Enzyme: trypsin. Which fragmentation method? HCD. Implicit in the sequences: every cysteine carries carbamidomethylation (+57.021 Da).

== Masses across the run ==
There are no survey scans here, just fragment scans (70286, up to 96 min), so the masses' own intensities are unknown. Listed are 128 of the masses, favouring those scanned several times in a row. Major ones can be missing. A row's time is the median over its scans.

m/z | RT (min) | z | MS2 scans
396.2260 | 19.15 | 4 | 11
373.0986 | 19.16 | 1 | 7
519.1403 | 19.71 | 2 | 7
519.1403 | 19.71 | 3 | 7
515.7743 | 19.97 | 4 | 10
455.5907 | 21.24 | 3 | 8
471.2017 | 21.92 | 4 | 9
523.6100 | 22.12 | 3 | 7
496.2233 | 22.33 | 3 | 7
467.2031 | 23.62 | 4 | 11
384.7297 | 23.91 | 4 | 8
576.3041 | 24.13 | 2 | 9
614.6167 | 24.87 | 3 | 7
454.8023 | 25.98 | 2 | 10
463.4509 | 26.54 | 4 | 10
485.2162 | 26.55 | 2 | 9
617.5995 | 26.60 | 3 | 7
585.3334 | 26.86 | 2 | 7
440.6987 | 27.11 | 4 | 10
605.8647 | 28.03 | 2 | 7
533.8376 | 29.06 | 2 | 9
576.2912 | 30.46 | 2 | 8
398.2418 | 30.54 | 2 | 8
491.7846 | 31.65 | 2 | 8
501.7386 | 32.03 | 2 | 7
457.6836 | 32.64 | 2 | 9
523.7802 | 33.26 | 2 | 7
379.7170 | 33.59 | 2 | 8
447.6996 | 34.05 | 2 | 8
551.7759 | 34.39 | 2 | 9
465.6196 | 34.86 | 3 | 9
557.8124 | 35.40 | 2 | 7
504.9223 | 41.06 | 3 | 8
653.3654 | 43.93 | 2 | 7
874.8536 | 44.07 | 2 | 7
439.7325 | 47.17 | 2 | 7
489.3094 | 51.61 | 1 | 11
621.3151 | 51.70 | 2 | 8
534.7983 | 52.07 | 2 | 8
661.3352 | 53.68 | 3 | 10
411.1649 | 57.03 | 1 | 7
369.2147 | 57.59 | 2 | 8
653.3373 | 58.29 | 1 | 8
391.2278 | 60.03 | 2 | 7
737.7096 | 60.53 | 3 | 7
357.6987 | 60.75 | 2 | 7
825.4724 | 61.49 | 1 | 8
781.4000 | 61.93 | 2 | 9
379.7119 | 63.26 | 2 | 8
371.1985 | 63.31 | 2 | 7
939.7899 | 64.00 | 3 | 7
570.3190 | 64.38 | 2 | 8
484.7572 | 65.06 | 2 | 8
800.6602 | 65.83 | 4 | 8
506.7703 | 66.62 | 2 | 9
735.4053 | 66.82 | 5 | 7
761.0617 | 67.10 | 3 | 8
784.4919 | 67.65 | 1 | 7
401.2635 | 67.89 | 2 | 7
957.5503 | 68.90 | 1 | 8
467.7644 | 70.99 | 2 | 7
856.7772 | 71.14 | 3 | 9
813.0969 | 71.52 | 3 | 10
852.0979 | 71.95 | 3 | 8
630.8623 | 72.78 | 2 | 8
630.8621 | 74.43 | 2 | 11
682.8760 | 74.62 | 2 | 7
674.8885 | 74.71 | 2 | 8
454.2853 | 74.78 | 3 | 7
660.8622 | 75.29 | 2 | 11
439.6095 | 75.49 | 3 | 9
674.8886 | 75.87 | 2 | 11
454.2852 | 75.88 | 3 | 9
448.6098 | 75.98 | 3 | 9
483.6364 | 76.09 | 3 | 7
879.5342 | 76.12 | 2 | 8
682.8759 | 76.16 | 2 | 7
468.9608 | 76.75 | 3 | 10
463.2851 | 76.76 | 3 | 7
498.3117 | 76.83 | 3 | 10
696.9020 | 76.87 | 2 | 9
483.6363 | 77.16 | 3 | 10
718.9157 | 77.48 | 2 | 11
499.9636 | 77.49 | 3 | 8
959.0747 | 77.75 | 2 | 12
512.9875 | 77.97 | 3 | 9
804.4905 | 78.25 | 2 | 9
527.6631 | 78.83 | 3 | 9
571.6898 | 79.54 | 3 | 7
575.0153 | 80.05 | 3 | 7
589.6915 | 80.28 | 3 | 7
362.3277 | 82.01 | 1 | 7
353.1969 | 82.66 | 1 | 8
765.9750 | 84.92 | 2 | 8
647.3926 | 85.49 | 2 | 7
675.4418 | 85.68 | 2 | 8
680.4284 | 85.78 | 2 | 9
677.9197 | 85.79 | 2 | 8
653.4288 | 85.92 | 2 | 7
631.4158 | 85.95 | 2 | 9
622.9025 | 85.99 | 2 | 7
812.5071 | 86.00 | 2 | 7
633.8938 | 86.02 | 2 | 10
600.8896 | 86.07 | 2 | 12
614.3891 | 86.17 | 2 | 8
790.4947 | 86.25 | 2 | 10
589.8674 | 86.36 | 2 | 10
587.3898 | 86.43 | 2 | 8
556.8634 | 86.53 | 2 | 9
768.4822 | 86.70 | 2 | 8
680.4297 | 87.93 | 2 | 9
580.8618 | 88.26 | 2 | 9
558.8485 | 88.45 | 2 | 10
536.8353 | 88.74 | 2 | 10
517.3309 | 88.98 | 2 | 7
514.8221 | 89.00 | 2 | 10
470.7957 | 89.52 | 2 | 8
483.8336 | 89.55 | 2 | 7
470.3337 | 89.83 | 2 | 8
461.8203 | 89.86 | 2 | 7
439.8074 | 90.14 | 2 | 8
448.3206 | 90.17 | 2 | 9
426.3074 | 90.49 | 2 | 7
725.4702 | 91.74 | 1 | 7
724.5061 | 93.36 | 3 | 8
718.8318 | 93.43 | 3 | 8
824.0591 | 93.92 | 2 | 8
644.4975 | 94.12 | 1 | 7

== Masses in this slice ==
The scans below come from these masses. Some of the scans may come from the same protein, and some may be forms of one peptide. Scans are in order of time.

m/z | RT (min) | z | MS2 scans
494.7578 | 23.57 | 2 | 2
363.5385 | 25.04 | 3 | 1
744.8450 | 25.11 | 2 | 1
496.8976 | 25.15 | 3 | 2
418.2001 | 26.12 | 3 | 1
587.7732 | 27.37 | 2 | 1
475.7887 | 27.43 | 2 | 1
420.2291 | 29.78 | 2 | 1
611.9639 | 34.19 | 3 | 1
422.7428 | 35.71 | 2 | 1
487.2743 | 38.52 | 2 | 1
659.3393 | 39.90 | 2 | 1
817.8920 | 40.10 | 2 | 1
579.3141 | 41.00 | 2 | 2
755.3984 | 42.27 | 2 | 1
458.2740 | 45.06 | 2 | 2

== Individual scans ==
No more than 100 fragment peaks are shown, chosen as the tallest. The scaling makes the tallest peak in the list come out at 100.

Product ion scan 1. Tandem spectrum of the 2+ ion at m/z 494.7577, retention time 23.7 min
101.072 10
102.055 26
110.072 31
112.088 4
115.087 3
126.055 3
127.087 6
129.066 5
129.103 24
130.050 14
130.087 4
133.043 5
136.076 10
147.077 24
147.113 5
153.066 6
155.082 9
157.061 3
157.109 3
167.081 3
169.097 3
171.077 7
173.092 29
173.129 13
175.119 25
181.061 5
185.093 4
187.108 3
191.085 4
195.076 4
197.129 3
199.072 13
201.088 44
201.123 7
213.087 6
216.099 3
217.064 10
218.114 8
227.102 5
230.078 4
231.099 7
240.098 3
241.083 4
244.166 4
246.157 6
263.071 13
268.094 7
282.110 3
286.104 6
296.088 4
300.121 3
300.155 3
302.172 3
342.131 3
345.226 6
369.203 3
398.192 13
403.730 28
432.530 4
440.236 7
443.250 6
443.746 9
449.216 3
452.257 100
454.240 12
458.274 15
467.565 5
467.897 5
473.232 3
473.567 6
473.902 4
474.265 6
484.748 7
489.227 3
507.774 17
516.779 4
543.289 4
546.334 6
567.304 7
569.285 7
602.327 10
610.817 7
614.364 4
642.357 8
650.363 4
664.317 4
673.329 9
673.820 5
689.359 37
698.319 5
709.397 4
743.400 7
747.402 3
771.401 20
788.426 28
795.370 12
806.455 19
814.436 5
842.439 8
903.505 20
Sequence: AEVSQEVAR
Chance of being right: 0.99
Not ruled out: none in contention
Peak identities: 101.07 -> immonium Q, 102.06 -> immonium E, 112.09 -> immonium R-NH3, 157.11 -> y1-H2O, 173.09 -> a2, 175.12 -> y1, 201.09 -> b2, 246.16 -> y2, 300.16 -> b3, 345.23 -> y3, 474.27 -> y4, 602.33 -> y5, 689.36 -> y6, 771.40 -> y7-NH3, 788.43 -> y7

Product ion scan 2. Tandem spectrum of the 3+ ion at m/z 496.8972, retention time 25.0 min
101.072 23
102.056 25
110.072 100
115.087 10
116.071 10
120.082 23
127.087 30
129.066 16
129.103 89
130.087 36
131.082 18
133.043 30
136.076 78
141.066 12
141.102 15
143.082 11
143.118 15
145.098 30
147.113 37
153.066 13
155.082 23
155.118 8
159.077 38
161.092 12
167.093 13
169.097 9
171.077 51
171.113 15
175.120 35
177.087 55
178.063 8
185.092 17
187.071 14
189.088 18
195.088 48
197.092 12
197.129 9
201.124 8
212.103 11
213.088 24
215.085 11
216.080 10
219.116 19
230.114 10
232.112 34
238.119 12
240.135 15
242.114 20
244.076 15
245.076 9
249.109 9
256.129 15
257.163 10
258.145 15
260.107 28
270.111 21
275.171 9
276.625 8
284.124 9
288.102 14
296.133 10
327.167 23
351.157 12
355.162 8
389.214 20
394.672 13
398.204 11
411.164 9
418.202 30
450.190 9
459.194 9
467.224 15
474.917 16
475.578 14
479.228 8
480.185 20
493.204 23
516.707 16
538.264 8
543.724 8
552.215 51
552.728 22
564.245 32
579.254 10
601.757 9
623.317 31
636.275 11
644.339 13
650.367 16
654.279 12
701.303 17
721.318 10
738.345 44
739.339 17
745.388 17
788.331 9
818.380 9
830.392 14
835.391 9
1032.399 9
Sequence: GHTDSVGPDAYNQK
Chance of being right: 0.99
Not ruled out: none in contention
Peak identities: 101.07 -> immonium Q, 110.07 -> immonium H, 129.10 -> y1-H2O, 130.09 -> y1-NH3, 136.08 -> immonium Y, 147.11 -> y1, 167.09 -> a2, 195.09 -> b2, 257.16 -> y2-H2O, 258.15 -> y2-NH3, 270.11 -> int GPD, 275.17 -> y2, 284.12 -> int PDA, 296.13 -> b3, 389.21 -> y3, 411.16 -> b4, 418.20 -> y7^2+, 480.19 -> b5-H2O, 579.25 -> b6-H2O, 623.32 -> y5, 636.28 -> b7-H2O, 654.28 -> b7, 721.32 -> y6-NH3, 738.35 -> y6, 818.38 -> y7-NH3, 835.39 -> y7

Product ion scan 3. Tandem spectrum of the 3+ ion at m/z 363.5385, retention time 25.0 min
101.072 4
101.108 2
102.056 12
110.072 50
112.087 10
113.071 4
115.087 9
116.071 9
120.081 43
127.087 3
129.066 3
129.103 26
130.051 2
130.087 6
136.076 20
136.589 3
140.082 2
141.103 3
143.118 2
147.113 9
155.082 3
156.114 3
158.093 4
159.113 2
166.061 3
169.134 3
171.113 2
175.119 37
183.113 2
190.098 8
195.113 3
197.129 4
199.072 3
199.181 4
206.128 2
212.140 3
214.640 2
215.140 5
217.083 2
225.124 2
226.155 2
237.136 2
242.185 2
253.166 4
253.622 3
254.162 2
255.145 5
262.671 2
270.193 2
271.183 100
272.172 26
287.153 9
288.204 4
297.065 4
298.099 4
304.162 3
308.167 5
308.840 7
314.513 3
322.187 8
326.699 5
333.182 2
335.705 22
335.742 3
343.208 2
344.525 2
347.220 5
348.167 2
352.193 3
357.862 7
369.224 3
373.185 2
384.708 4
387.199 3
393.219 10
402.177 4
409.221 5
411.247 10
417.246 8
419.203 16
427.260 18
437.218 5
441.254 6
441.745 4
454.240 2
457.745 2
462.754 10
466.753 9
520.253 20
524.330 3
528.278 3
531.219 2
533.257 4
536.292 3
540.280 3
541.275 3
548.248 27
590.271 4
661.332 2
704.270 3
Sequence: FRDEIRPR
Chance of being right: 0.99
Not ruled out: none in contention
Peak identities: 102.06 -> immonium E, 112.09 -> immonium R-NH3, 120.08 -> immonium F, 136.59 -> y2^2+, 158.09 -> y1-NH3, 175.12 -> y1, 206.13 -> y3-NH3^2+, 214.64 -> y3^2+, 254.16 -> y2-H2O, 255.15 -> y2-NH3, 262.67 -> y4-NH3^2+, 270.19 -> int IR, 271.18 -> y4^2+, 272.17 -> y2, 287.15 -> b2-NH3, 314.51 -> y7^3+, 326.70 -> y5-H2O^2+, 335.71 -> y5^2+, 357.86 -> p-NH3^3+, 384.71 -> y6-NH3^2+, 393.22 -> y6^2+, 402.18 -> b3-NH3, 409.22 -> b6^2+, 411.25 -> y3-NH3, 419.20 -> b3, 457.75 -> b7^2+, 462.75 -> y7-NH3^2+, 520.25 -> a4, 524.33 -> y4-NH3, 531.22 -> b4-NH3, 548.25 -> b4, 661.33 -> b5

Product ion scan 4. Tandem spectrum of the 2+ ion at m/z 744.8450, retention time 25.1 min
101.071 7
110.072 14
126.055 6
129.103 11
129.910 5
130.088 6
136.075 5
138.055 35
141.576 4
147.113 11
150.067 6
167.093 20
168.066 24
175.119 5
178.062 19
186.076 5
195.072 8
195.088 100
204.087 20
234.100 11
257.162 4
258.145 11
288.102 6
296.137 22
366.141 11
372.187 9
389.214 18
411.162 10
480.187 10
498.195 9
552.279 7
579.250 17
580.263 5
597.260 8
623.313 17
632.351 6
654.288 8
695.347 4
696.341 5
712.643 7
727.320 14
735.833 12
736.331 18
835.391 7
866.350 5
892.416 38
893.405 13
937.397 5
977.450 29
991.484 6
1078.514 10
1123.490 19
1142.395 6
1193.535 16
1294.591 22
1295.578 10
Same neutral mass as scan 2, in a different charge state and at about the same time. The peaks in common include scan 2's b2, b3, b4, b7, y1, y3, y5 and y7.
Sequence: GHTDSVGPDAYNQK
Chance of being right: 0.99
Not ruled out: none in contention
Peak identities: 101.07 -> immonium Q, 110.07 -> immonium H, 129.10 -> y1-H2O, 130.09 -> y1-NH3, 136.08 -> immonium Y, 147.11 -> y1, 167.09 -> a2, 195.09 -> b2, 257.16 -> y2-H2O, 258.15 -> y2-NH3, 296.14 -> b3, 372.19 -> y3-NH3, 389.21 -> y3, 411.16 -> b4, 480.19 -> b5-H2O, 498.20 -> b5, 552.28 -> y4, 579.25 -> b6-H2O, 597.26 -> b6, 623.31 -> y5, 654.29 -> b7, 735.83 -> p-H2O^2+, 736.33 -> p-NH3^2+, 835.39 -> y7, 866.35 -> b9, 892.42 -> y8, 937.40 -> b10, 991.48 -> y9, 1078.51 -> y10, 1193.54 -> y11, 1294.59 -> y12

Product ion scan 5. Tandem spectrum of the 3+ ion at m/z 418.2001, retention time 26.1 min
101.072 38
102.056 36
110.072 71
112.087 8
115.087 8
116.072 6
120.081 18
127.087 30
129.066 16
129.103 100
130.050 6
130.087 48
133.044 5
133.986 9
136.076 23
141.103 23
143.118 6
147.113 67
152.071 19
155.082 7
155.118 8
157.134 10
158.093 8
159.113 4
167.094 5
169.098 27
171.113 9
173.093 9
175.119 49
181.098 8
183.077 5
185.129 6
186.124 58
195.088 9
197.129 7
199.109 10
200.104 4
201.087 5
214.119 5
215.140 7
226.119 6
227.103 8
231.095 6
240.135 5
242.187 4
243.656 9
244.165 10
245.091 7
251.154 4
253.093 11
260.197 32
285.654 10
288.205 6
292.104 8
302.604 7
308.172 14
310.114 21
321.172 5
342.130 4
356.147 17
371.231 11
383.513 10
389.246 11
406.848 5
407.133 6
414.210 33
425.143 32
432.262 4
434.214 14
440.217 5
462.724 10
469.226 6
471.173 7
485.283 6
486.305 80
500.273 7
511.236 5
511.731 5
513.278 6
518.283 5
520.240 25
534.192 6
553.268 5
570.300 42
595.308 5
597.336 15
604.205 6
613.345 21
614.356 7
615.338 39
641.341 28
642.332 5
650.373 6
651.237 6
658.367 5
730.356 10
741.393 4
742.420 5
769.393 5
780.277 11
Sequence: NVDGHDPEEIK
Chance of being right: 0.99
Not ruled out: none in contention
Peak identities: 102.06 -> immonium E, 110.07 -> immonium H, 129.10 -> y1-H2O, 130.09 -> y1-NH3, 147.11 -> y1, 186.12 -> a2, 214.12 -> b2, 242.19 -> y2-H2O, 260.20 -> y2, 308.17 -> y5^2+, 310.11 -> int DGH, 342.13 -> int DPE, 356.15 -> int PEE, 371.23 -> y3-H2O, 425.14 -> int DGHD, 434.21 -> y7^2+, 462.72 -> y8^2+, 471.17 -> int DPEE, 500.27 -> y4-H2O, 511.24 -> y9-H2O^2+, 511.73 -> y9-NH3^2+, 518.28 -> y4, 520.24 -> y9^2+, 615.34 -> y5, 730.36 -> y6
Probable second peptide in the scan: REQVGAQPTLR, charge 3, m/z 418.90; its peaks: 175.12 -> y1, 288.21 -> y2, 414.21 -> b3, 486.31 -> y4, 513.28 -> b4, 570.30 -> b5, 641.34 -> b6, 742.42 -> y7, 769.39 -> b7

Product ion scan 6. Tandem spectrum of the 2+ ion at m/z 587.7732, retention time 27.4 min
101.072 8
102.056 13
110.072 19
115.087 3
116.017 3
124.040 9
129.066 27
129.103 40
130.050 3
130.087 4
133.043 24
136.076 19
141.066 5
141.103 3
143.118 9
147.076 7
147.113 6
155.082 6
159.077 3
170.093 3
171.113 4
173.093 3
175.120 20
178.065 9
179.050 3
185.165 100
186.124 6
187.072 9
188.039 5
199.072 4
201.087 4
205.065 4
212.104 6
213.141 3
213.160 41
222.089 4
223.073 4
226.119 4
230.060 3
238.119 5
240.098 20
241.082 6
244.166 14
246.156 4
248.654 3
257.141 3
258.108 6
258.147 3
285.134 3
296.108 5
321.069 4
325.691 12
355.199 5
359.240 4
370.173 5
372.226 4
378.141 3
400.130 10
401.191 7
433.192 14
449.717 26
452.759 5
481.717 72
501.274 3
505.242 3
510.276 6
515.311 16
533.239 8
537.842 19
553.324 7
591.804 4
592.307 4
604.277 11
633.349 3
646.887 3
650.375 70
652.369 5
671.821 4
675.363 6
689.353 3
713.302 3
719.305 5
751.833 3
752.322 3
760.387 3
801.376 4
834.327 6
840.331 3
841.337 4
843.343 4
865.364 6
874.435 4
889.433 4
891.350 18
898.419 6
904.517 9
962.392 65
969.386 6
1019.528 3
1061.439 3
Sequence: LVAGDDACEPK
Chance of being right: 0.90
Not ruled out: none in contention
Peak identities: 102.06 -> immonium E, 129.10 -> y1-H2O, 130.09 -> y1-NH3, 133.04 -> immonium C(cam), 147.11 -> y1, 185.17 -> a2, 213.16 -> b2, 244.17 -> y2, 355.20 -> y3-H2O, 533.24 -> y4, 604.28 -> y5, 719.31 -> y6, 834.33 -> y7, 891.35 -> y8, 962.39 -> y9

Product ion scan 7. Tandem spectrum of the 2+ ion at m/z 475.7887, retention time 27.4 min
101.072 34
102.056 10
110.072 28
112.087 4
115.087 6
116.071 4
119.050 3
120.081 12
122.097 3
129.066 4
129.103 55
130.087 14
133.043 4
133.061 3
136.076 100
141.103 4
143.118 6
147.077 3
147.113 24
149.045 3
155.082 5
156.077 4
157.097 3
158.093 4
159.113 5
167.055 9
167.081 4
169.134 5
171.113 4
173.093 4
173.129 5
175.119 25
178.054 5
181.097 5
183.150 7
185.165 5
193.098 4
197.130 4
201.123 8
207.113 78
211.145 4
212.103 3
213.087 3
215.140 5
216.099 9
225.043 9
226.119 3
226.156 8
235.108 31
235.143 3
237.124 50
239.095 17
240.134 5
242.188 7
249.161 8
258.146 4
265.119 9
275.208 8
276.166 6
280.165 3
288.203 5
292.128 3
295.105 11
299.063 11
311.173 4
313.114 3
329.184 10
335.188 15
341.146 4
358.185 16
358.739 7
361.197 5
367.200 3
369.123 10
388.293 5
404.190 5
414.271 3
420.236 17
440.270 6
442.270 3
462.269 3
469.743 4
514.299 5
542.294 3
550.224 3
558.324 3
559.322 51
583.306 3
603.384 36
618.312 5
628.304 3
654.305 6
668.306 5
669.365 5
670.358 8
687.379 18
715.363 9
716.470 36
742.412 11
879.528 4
Sequence: AYISQLKK
Chance of being right: 0.98
Not ruled out: none in contention
Peak identities: 101.07 -> immonium Q, 129.10 -> y1-H2O, 130.09 -> y1-NH3, 136.08 -> immonium Y, 147.11 -> y1, 207.11 -> a2, 235.11 -> b2, 275.21 -> y2, 311.17 -> int ISQ-H2O, 329.18 -> int ISQ, 358.74 -> y6^2+, 388.29 -> y3, 440.27 -> y7^2+, 442.27 -> int ISQL, 603.38 -> y5, 716.47 -> y6, 879.53 -> y7

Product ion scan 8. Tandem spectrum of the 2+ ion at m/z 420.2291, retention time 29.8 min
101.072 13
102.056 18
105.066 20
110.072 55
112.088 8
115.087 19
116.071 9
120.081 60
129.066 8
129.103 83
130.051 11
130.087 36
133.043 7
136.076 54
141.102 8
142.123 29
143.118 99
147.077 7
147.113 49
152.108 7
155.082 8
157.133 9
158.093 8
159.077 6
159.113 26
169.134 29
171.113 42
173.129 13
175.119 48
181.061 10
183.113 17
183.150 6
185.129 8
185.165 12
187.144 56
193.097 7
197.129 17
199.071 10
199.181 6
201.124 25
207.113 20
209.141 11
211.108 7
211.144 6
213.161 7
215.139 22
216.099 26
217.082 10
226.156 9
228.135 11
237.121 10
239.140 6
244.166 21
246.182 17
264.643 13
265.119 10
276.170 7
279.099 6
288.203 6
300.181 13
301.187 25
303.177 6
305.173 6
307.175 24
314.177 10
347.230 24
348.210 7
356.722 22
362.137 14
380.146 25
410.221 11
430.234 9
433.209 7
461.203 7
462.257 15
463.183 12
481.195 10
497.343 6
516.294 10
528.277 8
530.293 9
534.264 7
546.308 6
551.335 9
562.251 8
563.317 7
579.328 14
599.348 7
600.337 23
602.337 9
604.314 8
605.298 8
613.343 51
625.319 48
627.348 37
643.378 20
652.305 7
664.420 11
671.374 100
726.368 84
Sequence: ITYDTVK
Chance of being right: 0.99
Not ruled out: none in contention
Peak identities: 129.10 -> y1-H2O, 130.09 -> y1-NH3, 136.08 -> immonium Y, 147.11 -> y1, 187.14 -> a2, 197.13 -> b2-H2O, 215.14 -> b2, 246.18 -> y2, 347.23 -> y3, 362.14 -> int TYD-H2O, 380.15 -> int TYD, 462.26 -> y4, 481.20 -> int TYDT, 625.32 -> y5, 726.37 -> y6

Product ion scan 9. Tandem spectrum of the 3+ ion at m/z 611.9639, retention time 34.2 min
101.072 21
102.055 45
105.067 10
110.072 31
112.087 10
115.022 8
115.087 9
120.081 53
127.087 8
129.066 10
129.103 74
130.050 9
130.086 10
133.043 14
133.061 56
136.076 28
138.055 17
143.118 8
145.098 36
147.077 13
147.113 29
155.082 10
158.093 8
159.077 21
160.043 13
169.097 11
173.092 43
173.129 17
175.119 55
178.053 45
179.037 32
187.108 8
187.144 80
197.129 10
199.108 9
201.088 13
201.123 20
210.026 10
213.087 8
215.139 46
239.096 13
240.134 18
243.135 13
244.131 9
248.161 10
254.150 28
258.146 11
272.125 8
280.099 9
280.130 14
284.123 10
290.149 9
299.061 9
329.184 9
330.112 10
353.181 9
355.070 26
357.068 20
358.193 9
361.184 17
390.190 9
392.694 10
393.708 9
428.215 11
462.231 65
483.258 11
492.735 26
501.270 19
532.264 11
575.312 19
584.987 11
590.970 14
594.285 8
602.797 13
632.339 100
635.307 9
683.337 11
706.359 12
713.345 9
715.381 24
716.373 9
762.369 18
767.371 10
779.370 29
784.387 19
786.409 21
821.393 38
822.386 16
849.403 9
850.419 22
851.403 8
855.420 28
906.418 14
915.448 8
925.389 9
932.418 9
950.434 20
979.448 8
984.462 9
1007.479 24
Sequence: TAEKAPDAAEAM[Oxidation]GITADR
Chance of being right: 0.99
Not ruled out: none in contention
Peak identities: 102.06 -> immonium E, 112.09 -> immonium R-NH3, 145.10 -> a2, 155.08 -> b2-H2O, 158.09 -> y1-NH3, 173.09 -> b2, 175.12 -> y1, 272.13 -> int AAE, 284.12 -> b3-H2O, 290.15 -> y2, 329.18 -> int AEK, 358.19 -> y7-CH4SO^2+, 361.18 -> y3, 390.19 -> y7^2+, 392.69 -> b8^2+, 428.22 -> b9^2+, 462.23 -> y4, 483.26 -> b5-H2O, 492.74 -> b10^2+, 501.27 -> b5, 575.31 -> y5, 632.34 -> y6, 713.35 -> b7, 779.37 -> y7, 784.39 -> b8, 786.41 -> y8-CH4SO, 822.39 -> y16-H2O^2+, 850.42 -> y8, 855.42 -> b9, 915.45 -> y9-CH4SO, 979.45 -> y9, 984.46 -> b10

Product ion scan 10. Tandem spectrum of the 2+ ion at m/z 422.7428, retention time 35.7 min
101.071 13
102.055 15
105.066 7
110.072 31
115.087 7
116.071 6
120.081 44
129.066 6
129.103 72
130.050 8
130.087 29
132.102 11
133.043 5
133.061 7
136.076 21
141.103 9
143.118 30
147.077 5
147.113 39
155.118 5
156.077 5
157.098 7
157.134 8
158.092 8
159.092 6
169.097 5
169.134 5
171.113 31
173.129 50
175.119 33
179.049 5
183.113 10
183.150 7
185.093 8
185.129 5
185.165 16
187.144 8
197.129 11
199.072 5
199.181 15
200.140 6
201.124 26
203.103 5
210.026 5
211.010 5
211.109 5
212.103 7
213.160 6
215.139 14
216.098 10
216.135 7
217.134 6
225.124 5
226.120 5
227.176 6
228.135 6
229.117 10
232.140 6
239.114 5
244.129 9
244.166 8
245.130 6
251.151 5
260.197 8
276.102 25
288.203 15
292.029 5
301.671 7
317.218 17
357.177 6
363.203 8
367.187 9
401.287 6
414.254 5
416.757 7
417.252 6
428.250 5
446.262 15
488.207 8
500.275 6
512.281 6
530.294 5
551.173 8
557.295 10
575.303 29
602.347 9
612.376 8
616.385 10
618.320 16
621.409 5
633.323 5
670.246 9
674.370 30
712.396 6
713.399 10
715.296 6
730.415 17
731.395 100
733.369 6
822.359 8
Sequence: LGVEEGLK
Chance of being right: 0.99
Not ruled out: none in contention
Peak identities: 102.06 -> immonium E, 129.10 -> y1-H2O, 130.09 -> y1-NH3, 143.12 -> a2, 147.11 -> y1, 171.11 -> b2, 260.20 -> y2, 317.22 -> y3, 428.25 -> y4-H2O, 446.26 -> y4, 557.30 -> y5-H2O, 575.30 -> y5, 674.37 -> y6, 731.40 -> y7

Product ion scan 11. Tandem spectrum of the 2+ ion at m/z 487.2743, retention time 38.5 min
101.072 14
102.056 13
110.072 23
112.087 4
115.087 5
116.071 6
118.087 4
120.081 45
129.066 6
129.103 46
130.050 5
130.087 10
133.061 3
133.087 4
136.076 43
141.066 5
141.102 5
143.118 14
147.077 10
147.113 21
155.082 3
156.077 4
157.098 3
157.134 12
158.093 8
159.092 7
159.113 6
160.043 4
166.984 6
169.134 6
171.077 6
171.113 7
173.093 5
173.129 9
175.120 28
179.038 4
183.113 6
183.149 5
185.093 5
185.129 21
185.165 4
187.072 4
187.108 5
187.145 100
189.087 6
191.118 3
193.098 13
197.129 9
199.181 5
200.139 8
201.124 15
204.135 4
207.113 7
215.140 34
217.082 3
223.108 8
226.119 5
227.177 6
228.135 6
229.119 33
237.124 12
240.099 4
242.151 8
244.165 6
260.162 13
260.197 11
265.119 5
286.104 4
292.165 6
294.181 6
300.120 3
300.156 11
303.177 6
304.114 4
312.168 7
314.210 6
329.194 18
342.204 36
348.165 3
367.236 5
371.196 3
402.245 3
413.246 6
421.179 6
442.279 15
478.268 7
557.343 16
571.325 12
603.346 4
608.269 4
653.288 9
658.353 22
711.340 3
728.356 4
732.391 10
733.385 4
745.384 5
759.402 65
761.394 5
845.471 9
Sequence: TLTSELPGR
Chance of being right: 0.99
Not ruled out: none in contention
Peak identities: 102.06 -> immonium E, 112.09 -> immonium R-NH3, 158.09 -> y1-NH3, 175.12 -> y1, 187.15 -> a2, 197.13 -> b2-H2O, 215.14 -> b2, 312.17 -> y3-NH3, 329.19 -> y3, 371.20 -> y7-H2O^2+, 442.28 -> y4, 478.27 -> p-H2O^2+, 571.33 -> y5, 658.35 -> y6, 759.40 -> y7

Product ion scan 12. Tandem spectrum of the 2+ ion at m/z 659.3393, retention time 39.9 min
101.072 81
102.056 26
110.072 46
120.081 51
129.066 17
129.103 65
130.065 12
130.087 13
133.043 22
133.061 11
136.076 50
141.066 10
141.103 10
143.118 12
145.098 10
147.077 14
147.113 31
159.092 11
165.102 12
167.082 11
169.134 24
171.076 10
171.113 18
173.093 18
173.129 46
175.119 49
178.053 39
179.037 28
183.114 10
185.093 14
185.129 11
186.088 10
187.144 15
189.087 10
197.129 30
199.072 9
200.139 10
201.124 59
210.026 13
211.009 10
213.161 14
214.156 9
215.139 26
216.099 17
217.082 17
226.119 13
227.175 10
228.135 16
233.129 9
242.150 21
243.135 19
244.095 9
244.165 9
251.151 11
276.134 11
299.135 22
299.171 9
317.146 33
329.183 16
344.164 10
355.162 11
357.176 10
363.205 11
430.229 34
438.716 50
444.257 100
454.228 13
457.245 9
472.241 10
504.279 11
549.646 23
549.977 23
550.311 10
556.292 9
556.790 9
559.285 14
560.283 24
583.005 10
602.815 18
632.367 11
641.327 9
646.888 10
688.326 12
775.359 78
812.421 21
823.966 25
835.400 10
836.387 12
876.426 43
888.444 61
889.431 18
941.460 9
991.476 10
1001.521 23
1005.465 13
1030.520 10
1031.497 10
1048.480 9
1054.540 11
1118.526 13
Sequence: TSQLLSEDPATR
Chance of being right: 0.99
Not ruled out: none in contention
Peak identities: 101.07 -> immonium Q, 102.06 -> immonium E, 171.08 -> b2-H2O, 175.12 -> y1, 189.09 -> b2, 299.14 -> b3-H2O, 317.15 -> b3, 329.18 -> int SQL, 430.23 -> b4, 444.26 -> y4, 556.29 -> y10-H2O^2+, 556.79 -> y10-H2O^2+ isotope, 559.29 -> y5, 688.33 -> y6, 775.36 -> y7, 888.44 -> y8, 1001.52 -> y9

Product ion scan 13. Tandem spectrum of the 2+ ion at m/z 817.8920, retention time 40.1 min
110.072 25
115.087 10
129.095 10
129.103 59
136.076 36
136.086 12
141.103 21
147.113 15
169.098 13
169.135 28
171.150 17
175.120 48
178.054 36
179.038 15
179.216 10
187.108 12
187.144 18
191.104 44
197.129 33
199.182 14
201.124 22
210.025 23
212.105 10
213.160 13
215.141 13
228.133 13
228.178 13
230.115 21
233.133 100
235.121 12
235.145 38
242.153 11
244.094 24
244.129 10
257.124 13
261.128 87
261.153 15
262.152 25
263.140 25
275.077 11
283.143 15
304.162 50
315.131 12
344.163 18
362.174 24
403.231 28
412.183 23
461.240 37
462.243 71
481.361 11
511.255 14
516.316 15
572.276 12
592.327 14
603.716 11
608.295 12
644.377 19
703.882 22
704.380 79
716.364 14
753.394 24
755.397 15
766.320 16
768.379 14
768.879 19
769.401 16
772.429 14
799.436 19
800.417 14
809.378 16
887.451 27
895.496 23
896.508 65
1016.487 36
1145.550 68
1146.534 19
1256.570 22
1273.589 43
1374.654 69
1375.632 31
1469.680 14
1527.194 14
Sequence: M[Oxidation]LTQEEDQQLVER
Chance of being right: 0.99
Not ruled out: none in contention
Peak identities: 175.12 -> y1, 197.13 -> b2-CH4SO, 233.13 -> a2, 261.13 -> b2, 304.16 -> y2, 344.16 -> b3-H2O, 362.17 -> b3, 403.23 -> y3, 516.32 -> y4, 644.38 -> y5, 755.40 -> y6-NH3, 772.43 -> y6, 809.38 -> p-NH3^2+, 887.45 -> y7, 1016.49 -> y8, 1145.55 -> y9, 1256.57 -> y10-NH3, 1273.59 -> y10, 1374.65 -> y11

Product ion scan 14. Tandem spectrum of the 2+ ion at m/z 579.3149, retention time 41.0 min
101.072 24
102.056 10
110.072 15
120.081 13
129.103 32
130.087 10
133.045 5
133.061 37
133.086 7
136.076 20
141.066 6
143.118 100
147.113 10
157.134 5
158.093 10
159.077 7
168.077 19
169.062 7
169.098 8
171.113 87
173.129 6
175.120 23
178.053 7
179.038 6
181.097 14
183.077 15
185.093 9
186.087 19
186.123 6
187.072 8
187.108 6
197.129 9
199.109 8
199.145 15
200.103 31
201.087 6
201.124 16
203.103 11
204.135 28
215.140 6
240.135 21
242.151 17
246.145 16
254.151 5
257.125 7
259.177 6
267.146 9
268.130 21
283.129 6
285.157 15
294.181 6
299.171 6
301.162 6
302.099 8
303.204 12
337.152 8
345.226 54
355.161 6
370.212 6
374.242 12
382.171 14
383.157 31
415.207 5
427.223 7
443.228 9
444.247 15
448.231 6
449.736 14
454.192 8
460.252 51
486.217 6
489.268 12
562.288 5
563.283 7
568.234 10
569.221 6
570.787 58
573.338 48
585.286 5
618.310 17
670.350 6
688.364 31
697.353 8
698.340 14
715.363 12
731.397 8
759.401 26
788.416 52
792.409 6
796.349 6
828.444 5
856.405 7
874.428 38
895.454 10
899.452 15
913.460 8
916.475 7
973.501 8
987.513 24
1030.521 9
Sequence: AVAQGIEDAVGK
Chance of being right: 0.99
Not ruled out: none in contention
Peak identities: 101.07 -> immonium Q, 102.06 -> immonium E, 129.10 -> y1-H2O, 130.09 -> y1-NH3, 143.12 -> a2, 147.11 -> y1, 171.11 -> b2, 186.12 -> y2-H2O, 187.11 -> y2-NH3, 204.14 -> y2, 242.15 -> b3, 257.13 -> int AQG, 299.17 -> int VAQ, 303.20 -> y3, 370.21 -> b4, 374.24 -> y4, 449.74 -> y9-H2O^2+, 489.27 -> y5, 618.31 -> y6, 731.40 -> y7, 788.42 -> y8, 899.45 -> y9-NH3, 916.48 -> y9, 987.51 -> y10

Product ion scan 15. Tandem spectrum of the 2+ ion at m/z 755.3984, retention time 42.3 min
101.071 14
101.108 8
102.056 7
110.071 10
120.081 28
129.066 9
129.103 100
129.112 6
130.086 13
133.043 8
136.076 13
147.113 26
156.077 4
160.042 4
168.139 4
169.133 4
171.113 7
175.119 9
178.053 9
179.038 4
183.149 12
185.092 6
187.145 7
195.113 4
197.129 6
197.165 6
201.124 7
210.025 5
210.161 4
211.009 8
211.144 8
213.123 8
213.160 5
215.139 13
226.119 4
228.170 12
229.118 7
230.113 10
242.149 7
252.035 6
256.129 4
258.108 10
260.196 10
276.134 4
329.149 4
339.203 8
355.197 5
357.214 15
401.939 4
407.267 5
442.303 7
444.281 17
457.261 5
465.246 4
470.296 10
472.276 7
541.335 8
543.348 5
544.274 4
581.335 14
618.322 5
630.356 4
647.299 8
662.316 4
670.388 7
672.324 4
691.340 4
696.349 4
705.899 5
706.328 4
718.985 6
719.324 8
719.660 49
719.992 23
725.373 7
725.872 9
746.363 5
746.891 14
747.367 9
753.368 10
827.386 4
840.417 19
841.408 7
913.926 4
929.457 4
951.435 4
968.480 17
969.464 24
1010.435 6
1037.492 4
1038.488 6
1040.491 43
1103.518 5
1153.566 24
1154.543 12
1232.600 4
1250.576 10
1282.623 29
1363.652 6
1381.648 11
Sequence: KVEIAESGDSSFIK
Chance of being right: 0.99
Not ruled out: none in contention
Peak identities: 101.11 -> a1, 102.06 -> immonium E, 120.08 -> immonium F, 129.10 -> y1-H2O, 130.09 -> y1-NH3, 147.11 -> y1, 210.16 -> b2-H2O, 211.14 -> b2-NH3, 228.17 -> b2, 260.20 -> y2, 339.20 -> b3-H2O, 357.21 -> b3, 407.27 -> y3, 442.30 -> a4, 470.30 -> b4, 541.34 -> b5, 581.34 -> y5, 670.39 -> b6, 691.34 -> y13^2+, 696.35 -> y6, 746.89 -> p-NH3^2+, 753.37 -> y7, 840.42 -> y8, 929.46 -> b9, 951.44 -> y9-H2O, 969.46 -> y9, 1040.49 -> y10, 1103.52 -> b11, 1153.57 -> y11, 1232.60 -> b12-H2O, 1250.58 -> b12, 1282.62 -> y12, 1363.65 -> b13

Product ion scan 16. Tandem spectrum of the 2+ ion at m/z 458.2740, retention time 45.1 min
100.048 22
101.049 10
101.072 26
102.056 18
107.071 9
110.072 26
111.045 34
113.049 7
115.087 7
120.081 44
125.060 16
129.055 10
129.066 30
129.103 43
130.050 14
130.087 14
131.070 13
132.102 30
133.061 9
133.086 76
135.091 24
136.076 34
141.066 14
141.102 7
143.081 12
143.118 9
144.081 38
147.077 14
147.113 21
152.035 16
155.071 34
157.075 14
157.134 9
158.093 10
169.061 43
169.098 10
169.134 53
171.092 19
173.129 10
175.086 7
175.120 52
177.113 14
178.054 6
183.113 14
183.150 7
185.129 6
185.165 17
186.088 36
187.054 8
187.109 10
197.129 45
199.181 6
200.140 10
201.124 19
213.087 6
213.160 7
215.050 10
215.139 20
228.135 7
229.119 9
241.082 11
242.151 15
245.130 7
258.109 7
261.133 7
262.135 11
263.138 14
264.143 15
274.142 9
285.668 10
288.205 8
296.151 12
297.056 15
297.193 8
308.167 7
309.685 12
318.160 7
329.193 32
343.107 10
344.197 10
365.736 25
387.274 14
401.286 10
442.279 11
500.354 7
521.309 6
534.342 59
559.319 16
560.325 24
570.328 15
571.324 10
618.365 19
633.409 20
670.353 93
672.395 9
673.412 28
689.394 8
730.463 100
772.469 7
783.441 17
Sequence: GQPVFIVR
Chance of being right: 0.75
Not ruled out: none in contention
Peak identities: 101.07 -> immonium Q, 120.08 -> immonium F, 158.09 -> a2, 169.06 -> b2-NH3, 175.12 -> y1, 186.09 -> b2, 344.20 -> int PVF, 365.74 -> y6^2+, 387.27 -> y3, 534.34 -> y4, 633.41 -> y5, 730.46 -> y6

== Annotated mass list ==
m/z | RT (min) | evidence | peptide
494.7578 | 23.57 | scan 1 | AEVSQEVAR
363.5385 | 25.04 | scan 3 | FRDEIRPR
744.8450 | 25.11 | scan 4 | GHTDSVGPDAYNQK
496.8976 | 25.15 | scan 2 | GHTDSVGPDAYNQK
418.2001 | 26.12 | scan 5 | NVDGHDPEEIK
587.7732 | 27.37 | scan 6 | LVAGDDACEPK
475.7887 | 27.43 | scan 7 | AYISQLKK
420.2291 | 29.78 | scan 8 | ITYDTVK
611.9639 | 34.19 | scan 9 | TAEKAPDAAEAM[Oxidation]GITADR
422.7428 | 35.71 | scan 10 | LGVEEGLK
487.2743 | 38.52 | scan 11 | TLTSELPGR
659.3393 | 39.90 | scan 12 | TSQLLSEDPATR
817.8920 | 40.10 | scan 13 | M[Oxidation]LTQEEDQQLVER
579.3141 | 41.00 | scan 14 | AVAQGIEDAVGK
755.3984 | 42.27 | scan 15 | KVEIAESGDSSFIK
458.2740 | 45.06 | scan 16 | GQPVFIVR (uncertain)